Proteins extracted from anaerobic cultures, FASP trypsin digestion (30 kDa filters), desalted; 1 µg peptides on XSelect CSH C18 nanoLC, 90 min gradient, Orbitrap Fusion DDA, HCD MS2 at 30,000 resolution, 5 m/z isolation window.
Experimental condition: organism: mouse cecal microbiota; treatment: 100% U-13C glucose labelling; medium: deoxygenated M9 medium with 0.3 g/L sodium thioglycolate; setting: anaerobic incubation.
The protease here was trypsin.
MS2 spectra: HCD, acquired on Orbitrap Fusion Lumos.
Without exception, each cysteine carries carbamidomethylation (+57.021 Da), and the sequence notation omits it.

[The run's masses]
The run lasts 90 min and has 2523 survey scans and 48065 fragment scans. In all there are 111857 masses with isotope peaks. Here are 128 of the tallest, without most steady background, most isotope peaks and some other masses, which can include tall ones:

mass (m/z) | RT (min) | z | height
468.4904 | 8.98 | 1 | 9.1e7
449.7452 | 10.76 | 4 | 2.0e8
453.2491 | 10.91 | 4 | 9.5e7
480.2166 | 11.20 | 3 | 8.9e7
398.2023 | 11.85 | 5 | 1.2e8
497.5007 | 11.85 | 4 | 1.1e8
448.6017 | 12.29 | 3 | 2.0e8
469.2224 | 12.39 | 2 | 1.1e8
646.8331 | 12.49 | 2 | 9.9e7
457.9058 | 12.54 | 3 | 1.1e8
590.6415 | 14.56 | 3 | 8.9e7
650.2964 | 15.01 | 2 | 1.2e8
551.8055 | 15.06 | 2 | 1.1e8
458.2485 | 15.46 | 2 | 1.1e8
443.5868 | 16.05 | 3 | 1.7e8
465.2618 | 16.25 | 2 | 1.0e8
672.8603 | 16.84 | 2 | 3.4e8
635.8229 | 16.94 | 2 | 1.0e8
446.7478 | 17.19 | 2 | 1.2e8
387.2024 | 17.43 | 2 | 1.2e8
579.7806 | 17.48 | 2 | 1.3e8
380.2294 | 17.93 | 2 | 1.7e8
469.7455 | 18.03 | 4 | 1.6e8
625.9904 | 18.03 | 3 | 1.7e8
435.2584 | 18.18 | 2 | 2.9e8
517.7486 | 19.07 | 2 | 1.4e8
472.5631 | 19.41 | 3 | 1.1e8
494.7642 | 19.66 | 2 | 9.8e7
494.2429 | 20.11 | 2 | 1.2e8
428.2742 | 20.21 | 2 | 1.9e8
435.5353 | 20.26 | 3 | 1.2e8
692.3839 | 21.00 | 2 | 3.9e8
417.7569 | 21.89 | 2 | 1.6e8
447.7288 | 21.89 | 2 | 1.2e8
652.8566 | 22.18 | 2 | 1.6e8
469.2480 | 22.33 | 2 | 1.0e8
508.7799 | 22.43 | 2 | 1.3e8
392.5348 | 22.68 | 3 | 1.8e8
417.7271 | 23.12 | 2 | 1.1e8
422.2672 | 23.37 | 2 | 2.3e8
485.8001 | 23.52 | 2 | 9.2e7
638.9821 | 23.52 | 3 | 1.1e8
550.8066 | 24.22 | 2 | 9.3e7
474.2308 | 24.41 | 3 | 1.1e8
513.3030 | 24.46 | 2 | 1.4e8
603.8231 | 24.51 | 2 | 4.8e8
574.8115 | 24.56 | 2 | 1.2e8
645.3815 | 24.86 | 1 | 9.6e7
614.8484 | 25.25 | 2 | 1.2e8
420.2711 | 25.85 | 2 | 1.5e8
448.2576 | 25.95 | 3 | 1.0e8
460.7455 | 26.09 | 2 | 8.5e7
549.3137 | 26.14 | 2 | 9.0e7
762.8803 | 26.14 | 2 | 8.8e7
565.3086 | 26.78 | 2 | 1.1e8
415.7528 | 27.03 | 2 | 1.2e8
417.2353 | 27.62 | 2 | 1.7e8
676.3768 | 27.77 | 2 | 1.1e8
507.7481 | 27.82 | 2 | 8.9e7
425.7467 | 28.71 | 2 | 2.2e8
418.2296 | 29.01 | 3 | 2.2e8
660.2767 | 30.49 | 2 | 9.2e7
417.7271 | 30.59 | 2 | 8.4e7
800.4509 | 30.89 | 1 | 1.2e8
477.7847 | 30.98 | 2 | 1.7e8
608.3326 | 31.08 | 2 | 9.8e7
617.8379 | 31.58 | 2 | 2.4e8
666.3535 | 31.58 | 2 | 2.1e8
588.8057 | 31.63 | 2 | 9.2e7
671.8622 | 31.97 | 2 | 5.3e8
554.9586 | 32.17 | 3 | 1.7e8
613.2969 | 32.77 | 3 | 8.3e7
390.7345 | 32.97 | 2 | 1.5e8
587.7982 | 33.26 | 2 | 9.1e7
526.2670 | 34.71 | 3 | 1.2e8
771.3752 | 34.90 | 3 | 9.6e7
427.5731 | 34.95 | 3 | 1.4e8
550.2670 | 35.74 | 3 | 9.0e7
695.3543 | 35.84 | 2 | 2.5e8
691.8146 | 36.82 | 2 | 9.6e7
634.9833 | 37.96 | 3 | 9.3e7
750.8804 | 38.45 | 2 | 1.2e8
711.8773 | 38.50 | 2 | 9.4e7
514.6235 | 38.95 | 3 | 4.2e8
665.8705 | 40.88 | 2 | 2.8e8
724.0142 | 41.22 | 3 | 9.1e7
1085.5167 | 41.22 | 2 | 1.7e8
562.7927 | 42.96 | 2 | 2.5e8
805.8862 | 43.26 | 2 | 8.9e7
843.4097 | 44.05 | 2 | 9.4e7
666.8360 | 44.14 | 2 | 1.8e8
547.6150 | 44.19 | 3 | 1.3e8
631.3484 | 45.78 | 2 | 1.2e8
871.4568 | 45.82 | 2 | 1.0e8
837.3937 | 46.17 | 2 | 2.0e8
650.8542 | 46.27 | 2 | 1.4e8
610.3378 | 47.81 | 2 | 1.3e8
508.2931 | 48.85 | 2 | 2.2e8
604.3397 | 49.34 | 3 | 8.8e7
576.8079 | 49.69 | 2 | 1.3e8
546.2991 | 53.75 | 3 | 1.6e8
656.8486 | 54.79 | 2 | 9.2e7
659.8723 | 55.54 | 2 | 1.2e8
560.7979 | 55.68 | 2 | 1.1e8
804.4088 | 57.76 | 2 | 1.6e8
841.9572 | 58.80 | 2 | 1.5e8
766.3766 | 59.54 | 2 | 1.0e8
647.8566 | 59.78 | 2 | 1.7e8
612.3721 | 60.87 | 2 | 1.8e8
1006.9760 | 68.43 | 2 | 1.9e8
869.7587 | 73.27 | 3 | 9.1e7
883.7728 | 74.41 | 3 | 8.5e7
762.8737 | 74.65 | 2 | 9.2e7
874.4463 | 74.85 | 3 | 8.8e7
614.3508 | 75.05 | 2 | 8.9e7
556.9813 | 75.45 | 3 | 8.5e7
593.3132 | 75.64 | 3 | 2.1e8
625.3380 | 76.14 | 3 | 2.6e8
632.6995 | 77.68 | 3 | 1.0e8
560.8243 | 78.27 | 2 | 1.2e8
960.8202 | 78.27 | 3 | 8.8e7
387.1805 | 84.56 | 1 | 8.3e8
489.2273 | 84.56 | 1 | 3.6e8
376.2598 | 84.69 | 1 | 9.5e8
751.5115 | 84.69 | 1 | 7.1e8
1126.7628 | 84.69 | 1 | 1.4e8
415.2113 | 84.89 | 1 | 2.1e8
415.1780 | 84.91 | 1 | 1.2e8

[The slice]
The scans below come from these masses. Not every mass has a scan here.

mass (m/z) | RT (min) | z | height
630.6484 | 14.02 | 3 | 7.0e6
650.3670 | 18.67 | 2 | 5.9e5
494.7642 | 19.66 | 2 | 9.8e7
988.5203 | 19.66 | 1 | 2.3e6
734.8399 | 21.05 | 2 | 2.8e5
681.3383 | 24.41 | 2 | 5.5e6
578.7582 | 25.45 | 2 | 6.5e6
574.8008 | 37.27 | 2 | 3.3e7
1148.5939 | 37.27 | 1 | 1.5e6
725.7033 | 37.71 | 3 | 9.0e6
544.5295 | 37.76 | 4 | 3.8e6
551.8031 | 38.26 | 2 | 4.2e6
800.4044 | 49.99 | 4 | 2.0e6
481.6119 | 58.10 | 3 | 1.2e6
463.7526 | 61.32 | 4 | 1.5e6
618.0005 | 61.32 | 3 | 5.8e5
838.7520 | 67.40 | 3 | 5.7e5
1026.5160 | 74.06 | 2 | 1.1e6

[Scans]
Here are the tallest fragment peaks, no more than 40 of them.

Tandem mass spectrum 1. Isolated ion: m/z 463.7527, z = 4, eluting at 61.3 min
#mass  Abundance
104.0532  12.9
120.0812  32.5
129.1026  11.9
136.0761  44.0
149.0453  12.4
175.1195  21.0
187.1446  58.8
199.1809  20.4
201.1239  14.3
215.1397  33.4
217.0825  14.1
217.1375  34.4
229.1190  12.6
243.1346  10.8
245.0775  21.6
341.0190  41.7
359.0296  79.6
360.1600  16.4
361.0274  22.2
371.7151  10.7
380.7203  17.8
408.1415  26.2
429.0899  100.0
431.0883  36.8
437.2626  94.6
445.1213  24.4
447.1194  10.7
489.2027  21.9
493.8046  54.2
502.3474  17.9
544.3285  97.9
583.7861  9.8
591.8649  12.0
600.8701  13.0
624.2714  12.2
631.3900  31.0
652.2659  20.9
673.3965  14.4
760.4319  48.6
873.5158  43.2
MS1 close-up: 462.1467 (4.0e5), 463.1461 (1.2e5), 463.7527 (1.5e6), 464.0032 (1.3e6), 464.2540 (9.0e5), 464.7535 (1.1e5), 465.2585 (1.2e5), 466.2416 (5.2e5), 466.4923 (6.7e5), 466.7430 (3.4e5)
Leading candidate: MLDEYLTLLEEAKKR
Probability correct: 99%
Peak identities: 104.05 (imm. M), 136.08 (imm. Y), 175.12 (y1), 187.14 (LT-CO internal), 201.12 (LD-CO internal), 215.14 (LT internal), 217.08 (DE-CO internal), 217.14 (a2), 229.12 (LD internal), 243.13 (LE internal), 245.08 (DE internal), 360.16 (b3), 371.72 (y6-H2O 2+), 380.72 (y6 2+), 408.14 (DEY internal), 437.26 (y7 2+), 489.20 (b4), 493.80 (y8 2+), 502.35 (y4), 544.33 (y9 2+), 591.86 (y10-H2O 2+), 600.87 (y10 2+), 624.27 (a5), 631.39 (y5), 652.27 (b5), 673.40 (y11-H2O 2+), 760.43 (y6), 873.52 (y7)

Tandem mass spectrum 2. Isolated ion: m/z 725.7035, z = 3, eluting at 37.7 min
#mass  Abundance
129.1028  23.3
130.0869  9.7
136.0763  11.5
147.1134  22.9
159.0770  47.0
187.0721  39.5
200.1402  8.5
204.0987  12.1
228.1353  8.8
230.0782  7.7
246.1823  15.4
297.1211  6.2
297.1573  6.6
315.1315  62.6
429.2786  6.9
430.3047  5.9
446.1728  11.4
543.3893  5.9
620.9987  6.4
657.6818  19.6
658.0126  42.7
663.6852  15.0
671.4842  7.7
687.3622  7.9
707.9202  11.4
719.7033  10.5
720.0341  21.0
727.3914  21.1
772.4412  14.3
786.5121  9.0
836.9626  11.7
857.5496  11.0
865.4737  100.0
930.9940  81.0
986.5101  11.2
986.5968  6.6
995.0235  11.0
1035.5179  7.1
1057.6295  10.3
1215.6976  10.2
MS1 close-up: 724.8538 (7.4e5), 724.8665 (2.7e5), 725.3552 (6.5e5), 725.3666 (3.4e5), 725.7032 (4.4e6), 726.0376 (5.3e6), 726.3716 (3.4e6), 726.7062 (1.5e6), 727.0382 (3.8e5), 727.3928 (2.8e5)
Leading candidate: DAQMGEEAKSAAEADKLAIVK
Probability correct: 99%
Peak identities: 129.10 (y1-H2O), 130.09 (y1-NH3), 147.11 (y1), 159.08 (a2), 187.07 (b2), 200.14 (AK internal), 246.18 (y2), 297.12 (b3-H2O), 315.13 (b3), 429.28 (y8 2+), 430.30 (y4), 446.17 (b4), 543.39 (y5), 621.00 (y18 3+), 663.69 (y19 3+), 671.48 (y6), 687.36 (y20 3+), 707.92 (y14 2+), 719.70 (precursor-H2O 3+), 720.03 (precursor-NH3 3+), 772.44 (y15 2+), 786.51 (y7), 836.96 (y16 2+), 857.55 (y8), 865.47 (y17 2+), 930.99 (y18 2+), 986.51 (y19-NH3 2+), 986.60 (y9), 995.02 (y19 2+), 1057.63 (y10), 1215.70 (y12)

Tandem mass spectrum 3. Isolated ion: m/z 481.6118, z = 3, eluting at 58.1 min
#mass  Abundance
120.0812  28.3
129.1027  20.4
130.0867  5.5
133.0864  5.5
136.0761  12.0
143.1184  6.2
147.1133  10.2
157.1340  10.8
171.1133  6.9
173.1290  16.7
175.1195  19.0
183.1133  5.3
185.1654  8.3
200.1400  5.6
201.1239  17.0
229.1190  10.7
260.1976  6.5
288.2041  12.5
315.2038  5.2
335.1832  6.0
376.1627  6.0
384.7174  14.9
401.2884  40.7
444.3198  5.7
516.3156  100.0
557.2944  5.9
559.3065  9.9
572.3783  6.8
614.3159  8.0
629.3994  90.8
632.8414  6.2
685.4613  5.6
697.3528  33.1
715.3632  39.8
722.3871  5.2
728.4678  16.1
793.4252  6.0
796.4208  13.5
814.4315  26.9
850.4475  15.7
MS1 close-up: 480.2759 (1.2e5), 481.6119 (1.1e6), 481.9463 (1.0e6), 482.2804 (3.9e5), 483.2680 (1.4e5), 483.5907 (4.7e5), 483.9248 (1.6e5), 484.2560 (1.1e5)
Leading candidate: KAIEDGTVLDLLR
Probability correct: 99%
Peak identities: 173.13 (TV-CO internal), 175.12 (y1), 183.11 (b2-NH3), 200.14 (b2), 201.12 (TV internal), 229.12 (LD internal), 288.20 (y2), 315.20 (y5 2+), 401.29 (y3), 516.32 (y4), 557.29 (b5), 614.32 (b6), 629.40 (y5), 697.35 (b7-H2O), 715.36 (b7), 728.47 (y6), 796.42 (b8-H2O), 814.43 (b8)

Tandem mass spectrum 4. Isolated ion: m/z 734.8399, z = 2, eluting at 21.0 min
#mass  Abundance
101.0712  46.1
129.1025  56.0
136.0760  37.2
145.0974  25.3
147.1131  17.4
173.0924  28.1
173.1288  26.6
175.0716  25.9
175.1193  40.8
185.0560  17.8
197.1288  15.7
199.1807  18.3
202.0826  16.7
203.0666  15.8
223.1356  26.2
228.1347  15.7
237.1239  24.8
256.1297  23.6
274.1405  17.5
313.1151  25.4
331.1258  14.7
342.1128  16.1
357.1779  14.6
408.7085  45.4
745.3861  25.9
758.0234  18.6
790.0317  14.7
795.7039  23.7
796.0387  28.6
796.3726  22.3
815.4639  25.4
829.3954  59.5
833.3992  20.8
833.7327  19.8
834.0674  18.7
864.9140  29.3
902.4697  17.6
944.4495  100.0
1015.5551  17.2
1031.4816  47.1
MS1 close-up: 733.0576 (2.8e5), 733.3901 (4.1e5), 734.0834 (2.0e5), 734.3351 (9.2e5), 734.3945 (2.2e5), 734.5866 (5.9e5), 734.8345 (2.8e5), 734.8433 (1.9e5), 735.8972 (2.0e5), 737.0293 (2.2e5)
Leading candidate: unidentified

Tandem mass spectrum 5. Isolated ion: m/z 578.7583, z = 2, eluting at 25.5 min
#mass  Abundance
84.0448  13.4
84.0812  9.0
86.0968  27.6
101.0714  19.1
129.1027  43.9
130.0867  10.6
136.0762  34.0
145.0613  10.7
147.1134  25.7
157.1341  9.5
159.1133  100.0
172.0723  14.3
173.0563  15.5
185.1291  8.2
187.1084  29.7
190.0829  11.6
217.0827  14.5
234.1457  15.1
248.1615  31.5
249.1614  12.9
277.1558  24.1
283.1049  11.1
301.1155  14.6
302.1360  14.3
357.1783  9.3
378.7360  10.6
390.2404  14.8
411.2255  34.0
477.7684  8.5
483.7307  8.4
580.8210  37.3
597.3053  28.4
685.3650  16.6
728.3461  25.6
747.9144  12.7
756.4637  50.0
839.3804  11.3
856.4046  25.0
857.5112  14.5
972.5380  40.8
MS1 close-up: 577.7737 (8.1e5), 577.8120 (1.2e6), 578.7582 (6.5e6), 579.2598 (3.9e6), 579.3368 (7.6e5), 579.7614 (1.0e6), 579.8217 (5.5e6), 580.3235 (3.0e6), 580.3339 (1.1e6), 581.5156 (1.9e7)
Leading candidate: DGQQMWYTK
Probability correct: 99%
Peak identities: 84.04 (imm. Q-NH3), 84.08 (imm. K-NH3), 101.07 (imm. Q), 129.10 (y1-H2O), 130.09 (y1-NH3), 136.08 (imm. Y), 145.06 (a2), 147.11 (y1), 173.06 (b2), 248.16 (y2), 283.10 (b3-H2O), 301.12 (b3), 411.23 (y3), 483.73 (y7-H2O 2+), 597.31 (y4), 728.35 (y5), 839.38 (y6-NH3), 856.40 (y6)

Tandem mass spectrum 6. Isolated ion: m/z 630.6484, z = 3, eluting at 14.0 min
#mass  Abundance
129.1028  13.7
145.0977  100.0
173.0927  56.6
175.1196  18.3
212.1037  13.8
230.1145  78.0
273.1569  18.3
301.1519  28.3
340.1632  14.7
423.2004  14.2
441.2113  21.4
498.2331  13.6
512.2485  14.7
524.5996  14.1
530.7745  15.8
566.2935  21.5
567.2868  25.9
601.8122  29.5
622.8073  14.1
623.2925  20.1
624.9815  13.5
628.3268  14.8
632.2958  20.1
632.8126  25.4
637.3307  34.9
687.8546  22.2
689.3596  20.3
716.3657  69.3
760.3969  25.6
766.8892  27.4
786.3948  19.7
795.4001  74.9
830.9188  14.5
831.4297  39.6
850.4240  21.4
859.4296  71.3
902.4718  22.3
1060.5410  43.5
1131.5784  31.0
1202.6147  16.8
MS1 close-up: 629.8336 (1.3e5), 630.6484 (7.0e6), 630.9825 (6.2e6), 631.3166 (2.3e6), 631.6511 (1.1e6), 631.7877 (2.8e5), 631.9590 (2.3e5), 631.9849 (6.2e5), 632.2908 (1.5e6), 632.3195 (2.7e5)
Leading candidate: TGLTQEEAGTRLEHYGK
Probability correct: 60%
Alternatives: something unlisted [40%]
Peak identities: 530.77 (y9 2+), 566.29 (y10 2+), 902.47 (y7), 1060.54 (y9), 1131.58 (y10)

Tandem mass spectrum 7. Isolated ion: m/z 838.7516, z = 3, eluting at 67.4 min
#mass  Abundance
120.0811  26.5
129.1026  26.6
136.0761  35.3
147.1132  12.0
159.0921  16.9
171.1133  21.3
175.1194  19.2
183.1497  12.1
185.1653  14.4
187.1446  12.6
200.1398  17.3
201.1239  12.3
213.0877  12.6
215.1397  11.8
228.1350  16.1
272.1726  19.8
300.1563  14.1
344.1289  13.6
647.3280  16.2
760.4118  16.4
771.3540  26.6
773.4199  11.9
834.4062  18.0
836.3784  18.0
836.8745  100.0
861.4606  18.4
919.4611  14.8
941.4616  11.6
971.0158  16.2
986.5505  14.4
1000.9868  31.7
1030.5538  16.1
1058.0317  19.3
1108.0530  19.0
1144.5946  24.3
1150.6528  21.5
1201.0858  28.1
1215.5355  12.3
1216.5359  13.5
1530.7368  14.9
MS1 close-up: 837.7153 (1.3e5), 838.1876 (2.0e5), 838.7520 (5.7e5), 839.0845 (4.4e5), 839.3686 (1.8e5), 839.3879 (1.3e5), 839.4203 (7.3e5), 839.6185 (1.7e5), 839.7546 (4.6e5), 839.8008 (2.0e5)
Leading candidate: IGETLYAVHPSSDPWTIQTGWR
Probability correct: 99%
Peak identities: 136.08 (imm. Y), 159.09 (imm. W), 171.11 (b2), 175.12 (y1), 300.16 (b3), 647.33 (y5), 760.41 (y6), 834.41 (y14 2+), 861.46 (y7), 919.46 (y16 2+), 1000.99 (y17 2+), 1108.05 (y19 2+), 1144.59 (y9), 1201.09 (y21 2+), 1530.74 (y13)

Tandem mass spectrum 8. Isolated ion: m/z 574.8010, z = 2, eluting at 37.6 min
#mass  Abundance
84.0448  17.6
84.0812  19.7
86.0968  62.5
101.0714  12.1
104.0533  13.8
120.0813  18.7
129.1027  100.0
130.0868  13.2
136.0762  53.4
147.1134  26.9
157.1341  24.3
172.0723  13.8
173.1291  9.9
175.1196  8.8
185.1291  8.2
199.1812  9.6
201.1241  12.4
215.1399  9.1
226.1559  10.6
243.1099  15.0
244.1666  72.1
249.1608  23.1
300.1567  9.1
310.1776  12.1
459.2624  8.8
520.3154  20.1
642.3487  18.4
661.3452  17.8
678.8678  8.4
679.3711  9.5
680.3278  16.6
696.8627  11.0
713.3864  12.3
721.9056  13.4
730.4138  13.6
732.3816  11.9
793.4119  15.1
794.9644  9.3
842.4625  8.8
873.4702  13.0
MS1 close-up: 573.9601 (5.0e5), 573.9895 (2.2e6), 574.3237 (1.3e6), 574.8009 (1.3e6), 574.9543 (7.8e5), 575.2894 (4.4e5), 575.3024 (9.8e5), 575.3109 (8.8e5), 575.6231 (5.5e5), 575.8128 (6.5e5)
Leading candidate: GNALIAEEFGK
Probability correct: 99%
Peak identities: 84.04 (imm. E-H2O), 84.08 (imm. K-NH3), 86.10 (imm. L/I), 120.08 (imm. F), 129.10 (y1-H2O), 130.09 (y1-NH3), 147.11 (y1), 172.07 (b2), 243.11 (b3), 680.33 (y6), 793.41 (y7)

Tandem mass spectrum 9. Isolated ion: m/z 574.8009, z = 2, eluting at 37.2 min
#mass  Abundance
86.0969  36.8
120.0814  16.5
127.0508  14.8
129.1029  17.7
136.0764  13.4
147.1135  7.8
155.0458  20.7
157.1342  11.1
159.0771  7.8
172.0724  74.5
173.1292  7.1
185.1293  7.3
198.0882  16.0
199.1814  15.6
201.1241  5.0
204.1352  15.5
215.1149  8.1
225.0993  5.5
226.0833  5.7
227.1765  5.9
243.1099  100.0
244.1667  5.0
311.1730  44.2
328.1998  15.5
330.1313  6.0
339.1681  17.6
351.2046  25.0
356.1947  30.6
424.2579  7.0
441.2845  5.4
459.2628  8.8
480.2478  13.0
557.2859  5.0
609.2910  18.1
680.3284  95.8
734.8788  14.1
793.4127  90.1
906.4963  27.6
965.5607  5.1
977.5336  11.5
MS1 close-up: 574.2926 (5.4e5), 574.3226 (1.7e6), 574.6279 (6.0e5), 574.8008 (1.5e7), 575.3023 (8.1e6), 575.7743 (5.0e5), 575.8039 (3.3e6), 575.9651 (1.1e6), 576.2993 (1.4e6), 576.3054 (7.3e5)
Same precursor as scan 8 and at about the same time. The peaks in common include scan 8's b2, b3, y1, y6 and y7.
Leading candidate: GNALIAEEFGK
Probability correct: 99%
Peak identities: 86.10 (imm. L/I), 120.08 (imm. F), 129.10 (y1-H2O), 147.11 (y1), 155.05 (b2-NH3), 157.13 (AL-CO internal), 172.07 (b2), 185.13 (AL internal), 199.18 (LI-CO internal), 204.14 (y2), 215.11 (a3), 225.10 (b3-H2O), 226.08 (b3-NH3), 227.18 (LI internal), 243.11 (b3), 328.20 (a4), 330.13 (AEE internal), 339.17 (b4-NH3), 351.20 (y3), 356.19 (b4), 480.25 (y4), 609.29 (y5), 680.33 (y6), 793.41 (y7), 906.50 (y8), 977.53 (y9)

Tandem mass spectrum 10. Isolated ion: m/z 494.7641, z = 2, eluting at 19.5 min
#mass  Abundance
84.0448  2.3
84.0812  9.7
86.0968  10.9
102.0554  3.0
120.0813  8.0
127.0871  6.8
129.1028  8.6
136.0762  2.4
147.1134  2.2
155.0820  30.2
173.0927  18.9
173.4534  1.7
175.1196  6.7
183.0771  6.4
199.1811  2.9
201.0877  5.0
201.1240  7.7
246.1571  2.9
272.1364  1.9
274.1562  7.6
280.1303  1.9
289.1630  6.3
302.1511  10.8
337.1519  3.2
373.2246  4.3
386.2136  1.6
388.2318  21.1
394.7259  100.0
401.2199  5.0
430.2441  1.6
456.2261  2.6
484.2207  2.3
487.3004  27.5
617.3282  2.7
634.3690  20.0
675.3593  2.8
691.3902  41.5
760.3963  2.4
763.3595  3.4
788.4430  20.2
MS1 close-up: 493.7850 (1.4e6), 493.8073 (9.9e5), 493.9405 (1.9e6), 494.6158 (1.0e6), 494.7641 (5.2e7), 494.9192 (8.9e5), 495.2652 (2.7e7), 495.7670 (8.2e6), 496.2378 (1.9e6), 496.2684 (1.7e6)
Leading candidate: EAPGFVVNR
Probability correct: 99%
Peak identities: 84.04 (imm. E-H2O), 102.06 (a1), 120.08 (imm. F), 127.09 (PG-CO internal), 155.08 (PG internal), 173.09 (a2), 175.12 (y1), 183.08 (b2-H2O), 201.09 (b2), 272.14 (y2-NH3), 280.13 (b3-H2O), 289.16 (y2), 302.15 (PGF internal), 337.15 (b4-H2O), 386.21 (y7-NH3 2+), 388.23 (y3), 394.73 (y7 2+), 401.22 (PGFV internal), 430.24 (y8 2+), 484.22 (b5-H2O), 487.30 (y4), 634.37 (y5), 691.39 (y6), 788.44 (y7)

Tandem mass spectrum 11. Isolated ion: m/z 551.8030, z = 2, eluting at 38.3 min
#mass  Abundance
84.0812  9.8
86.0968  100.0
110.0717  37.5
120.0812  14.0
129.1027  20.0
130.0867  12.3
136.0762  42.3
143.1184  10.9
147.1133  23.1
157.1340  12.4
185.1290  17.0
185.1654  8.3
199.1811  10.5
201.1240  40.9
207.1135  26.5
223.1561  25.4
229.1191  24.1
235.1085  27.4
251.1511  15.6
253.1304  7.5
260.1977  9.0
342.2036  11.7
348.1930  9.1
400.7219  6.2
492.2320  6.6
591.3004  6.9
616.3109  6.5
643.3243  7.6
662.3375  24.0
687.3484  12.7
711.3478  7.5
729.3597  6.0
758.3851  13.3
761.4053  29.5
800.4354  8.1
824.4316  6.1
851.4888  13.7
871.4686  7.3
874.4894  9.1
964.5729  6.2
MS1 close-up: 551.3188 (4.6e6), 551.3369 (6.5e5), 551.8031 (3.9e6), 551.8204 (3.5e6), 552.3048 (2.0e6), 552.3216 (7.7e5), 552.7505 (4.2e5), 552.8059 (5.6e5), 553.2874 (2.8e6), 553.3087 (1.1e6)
Leading candidate: DLIVAVTDEK
Probability correct: 99%
Peak identities: 84.08 (imm. K-NH3), 86.10 (imm. L/I), 129.10 (y1-H2O), 130.09 (y1-NH3), 147.11 (y1), 201.12 (a2), 229.12 (b2), 342.20 (b3), 492.23 (y4), 591.30 (y5), 662.34 (y6), 761.41 (y7), 874.49 (y8)

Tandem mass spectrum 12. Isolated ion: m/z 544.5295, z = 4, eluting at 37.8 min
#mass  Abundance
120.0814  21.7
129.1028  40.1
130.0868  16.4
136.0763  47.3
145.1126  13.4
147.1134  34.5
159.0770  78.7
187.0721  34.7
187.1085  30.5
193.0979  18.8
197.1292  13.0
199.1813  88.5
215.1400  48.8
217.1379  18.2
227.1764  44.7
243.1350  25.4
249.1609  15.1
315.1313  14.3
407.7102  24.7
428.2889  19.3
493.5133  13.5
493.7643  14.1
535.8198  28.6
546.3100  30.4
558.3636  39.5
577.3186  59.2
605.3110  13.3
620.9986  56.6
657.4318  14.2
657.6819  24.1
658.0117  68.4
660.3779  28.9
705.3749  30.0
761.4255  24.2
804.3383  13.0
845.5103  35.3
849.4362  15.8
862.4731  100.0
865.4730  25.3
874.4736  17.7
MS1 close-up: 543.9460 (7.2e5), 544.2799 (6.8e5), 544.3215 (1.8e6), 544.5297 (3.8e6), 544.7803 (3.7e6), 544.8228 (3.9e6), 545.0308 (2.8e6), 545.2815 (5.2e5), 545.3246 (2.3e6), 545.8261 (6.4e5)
Same neutral mass as scan 2, in a different charge state and at about the same time. Shared peaks include that scan's b2, b3, y1, y17 2+ and y18 3+.
Leading candidate: DAQMGEEAKSAAEADKLAIVK
Probability correct: 60%
Alternatives: something unlisted [40%]
Peak identities: 129.10 (y1-H2O), 130.09 (y1-NH3), 147.11 (y1), 159.08 (a2), 187.07 (b2), 315.13 (b3), 577.32 (y17 3+), 621.00 (y18 3+), 865.47 (y17 2+)

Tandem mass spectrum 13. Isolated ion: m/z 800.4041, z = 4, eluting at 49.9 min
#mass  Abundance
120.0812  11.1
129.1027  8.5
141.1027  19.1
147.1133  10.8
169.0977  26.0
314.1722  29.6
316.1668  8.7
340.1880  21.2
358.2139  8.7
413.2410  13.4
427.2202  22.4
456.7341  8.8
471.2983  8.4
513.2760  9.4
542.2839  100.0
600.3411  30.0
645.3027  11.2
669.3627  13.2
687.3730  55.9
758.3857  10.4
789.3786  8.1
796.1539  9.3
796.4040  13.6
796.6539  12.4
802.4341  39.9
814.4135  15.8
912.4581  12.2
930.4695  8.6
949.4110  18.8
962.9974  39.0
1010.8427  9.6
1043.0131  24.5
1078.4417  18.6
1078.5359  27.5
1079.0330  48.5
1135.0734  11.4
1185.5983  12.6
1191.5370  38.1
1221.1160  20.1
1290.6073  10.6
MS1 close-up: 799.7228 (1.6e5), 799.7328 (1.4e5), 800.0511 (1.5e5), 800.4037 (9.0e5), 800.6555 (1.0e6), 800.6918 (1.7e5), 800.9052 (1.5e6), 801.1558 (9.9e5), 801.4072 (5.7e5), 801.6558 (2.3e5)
Leading candidate: PAFGGNTIATIACPDNRPQMATVRPGVMQK
Probability correct: 90%
Peak identities: 120.08 (imm. F), 129.10 (y1-H2O), 141.10 (a2), 147.11 (y1), 169.10 (b2), 316.17 (b3), 645.30 (b7), 758.39 (b8), 796.15 (precursor-NH3 4+), 796.40 (precursor-NH3 4+ 13C), 796.65 (precursor-NH3 4+ 13C2), 814.41 (y22 3+), 912.46 (b10-H2O), 930.47 (b10), 963.00 (y17 2+), 1010.84 (y28 3+), 1043.01 (y18 2+), 1078.54 (y19 2+), 1079.03 (y19 2+ 13C), 1135.07 (y20 2+), 1185.60 (y21 2+), 1221.12 (y22 2+)

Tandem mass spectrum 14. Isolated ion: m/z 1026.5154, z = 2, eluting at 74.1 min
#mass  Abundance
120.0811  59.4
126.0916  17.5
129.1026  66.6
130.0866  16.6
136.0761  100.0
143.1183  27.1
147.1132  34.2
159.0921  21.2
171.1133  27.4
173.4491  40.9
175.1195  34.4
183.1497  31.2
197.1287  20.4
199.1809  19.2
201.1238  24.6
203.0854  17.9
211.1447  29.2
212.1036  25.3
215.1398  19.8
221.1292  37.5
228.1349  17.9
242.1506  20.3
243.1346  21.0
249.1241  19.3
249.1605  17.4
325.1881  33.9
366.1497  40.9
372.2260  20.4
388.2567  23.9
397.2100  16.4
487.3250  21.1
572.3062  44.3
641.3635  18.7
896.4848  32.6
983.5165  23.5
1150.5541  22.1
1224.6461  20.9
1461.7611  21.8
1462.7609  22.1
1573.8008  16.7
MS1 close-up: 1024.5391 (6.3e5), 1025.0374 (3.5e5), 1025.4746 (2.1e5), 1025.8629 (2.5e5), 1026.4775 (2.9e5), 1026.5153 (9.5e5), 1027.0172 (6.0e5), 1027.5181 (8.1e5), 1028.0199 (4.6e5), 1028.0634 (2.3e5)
Leading candidate: MAYIGDGNNMANSLIVGALK
Probability correct: 90%
Peak identities: 129.10 (y1-H2O), 130.09 (y1-NH3), 136.08 (imm. Y), 147.11 (y1), 203.09 (b2), 228.13 (VGA internal), 242.15 (GAL internal), 366.15 (b3), 388.26 (y4), 487.33 (y5), 1573.80 (y16)

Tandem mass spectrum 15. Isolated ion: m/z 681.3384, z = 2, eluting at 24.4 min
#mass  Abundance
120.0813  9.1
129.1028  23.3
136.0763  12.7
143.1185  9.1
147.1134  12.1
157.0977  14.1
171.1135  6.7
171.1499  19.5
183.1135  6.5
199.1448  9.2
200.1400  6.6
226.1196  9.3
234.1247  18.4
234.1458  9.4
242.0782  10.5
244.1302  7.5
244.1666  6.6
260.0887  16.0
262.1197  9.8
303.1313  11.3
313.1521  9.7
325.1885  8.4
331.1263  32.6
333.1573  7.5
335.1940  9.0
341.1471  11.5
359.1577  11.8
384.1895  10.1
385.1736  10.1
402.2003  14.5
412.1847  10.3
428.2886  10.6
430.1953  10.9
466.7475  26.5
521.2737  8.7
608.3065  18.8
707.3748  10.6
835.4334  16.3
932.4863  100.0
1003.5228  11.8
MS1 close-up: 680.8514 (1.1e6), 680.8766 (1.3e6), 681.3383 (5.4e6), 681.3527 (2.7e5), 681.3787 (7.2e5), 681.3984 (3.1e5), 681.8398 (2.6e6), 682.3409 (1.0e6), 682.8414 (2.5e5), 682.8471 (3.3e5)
Leading candidate: VGSDAPGAVSWTSK
Probability correct: 99%
Peak identities: 129.10 (a2), 143.12 (AV-CO internal), 147.11 (y1), 157.10 (b2), 171.11 (AV internal), 226.12 (b3-H2O), 234.15 (y2), 242.08 (GSD-H2O internal), 244.13 (b3), 260.09 (GSD internal), 325.19 (PGAV internal), 331.13 (GSDA internal), 335.19 (y3), 341.15 (b4-H2O), 359.16 (b4), 402.20 (a5), 412.18 (b5-H2O), 430.20 (b5), 466.75 (y9 2+), 521.27 (y4), 608.31 (y5), 707.37 (y6), 835.43 (y8), 932.49 (y9), 1003.52 (y10)

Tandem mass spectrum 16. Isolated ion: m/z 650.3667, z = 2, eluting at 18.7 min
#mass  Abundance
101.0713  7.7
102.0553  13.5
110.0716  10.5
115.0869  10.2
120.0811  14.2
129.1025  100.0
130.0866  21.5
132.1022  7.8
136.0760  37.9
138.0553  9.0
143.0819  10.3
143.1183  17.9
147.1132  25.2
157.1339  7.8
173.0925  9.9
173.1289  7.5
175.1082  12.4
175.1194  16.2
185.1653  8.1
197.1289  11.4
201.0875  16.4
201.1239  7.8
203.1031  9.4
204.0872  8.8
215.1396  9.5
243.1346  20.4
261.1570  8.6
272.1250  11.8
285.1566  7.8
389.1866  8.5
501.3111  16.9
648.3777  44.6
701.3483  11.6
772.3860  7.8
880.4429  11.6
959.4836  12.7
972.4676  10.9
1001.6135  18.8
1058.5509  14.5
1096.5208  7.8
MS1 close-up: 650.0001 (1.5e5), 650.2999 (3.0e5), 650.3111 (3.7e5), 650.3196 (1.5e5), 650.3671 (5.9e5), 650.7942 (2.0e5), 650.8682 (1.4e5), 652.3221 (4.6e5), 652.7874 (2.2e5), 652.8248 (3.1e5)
Leading candidate: KIVADNGLDLNK
Probability correct: 90%
Peak identities: 129.10 (y1-H2O), 130.09 (y1-NH3), 147.11 (y1), 261.16 (y2), 959.48 (y9), 1058.55 (y10)

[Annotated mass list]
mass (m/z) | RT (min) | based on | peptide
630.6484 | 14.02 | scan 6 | TGLTQEEAGTRLEHYGK (uncertain)
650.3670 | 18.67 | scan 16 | KIVADNGLDLNK
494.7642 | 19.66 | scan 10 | EAPGFVVNR
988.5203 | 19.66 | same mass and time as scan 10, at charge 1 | EAPGFVVNR
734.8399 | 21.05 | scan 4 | unassigned
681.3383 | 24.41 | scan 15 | VGSDAPGAVSWTSK
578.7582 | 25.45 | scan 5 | DGQQMWYTK
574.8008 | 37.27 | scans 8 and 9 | GNALIAEEFGK
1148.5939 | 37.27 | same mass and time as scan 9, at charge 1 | GNALIAEEFGK
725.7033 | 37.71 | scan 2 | DAQMGEEAKSAAEADKLAIVK
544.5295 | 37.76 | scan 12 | DAQMGEEAKSAAEADKLAIVK (uncertain)
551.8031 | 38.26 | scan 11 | DLIVAVTDEK
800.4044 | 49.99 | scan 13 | PAFGGNTIATIACPDNRPQMATVRPGVMQK
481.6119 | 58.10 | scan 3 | KAIEDGTVLDLLR
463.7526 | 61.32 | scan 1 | MLDEYLTLLEEAKKR
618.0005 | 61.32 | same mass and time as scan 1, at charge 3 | MLDEYLTLLEEAKKR
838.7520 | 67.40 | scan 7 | IGETLYAVHPSSDPWTIQTGWR
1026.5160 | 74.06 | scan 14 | MAYIGDGNNMANSLIVGALK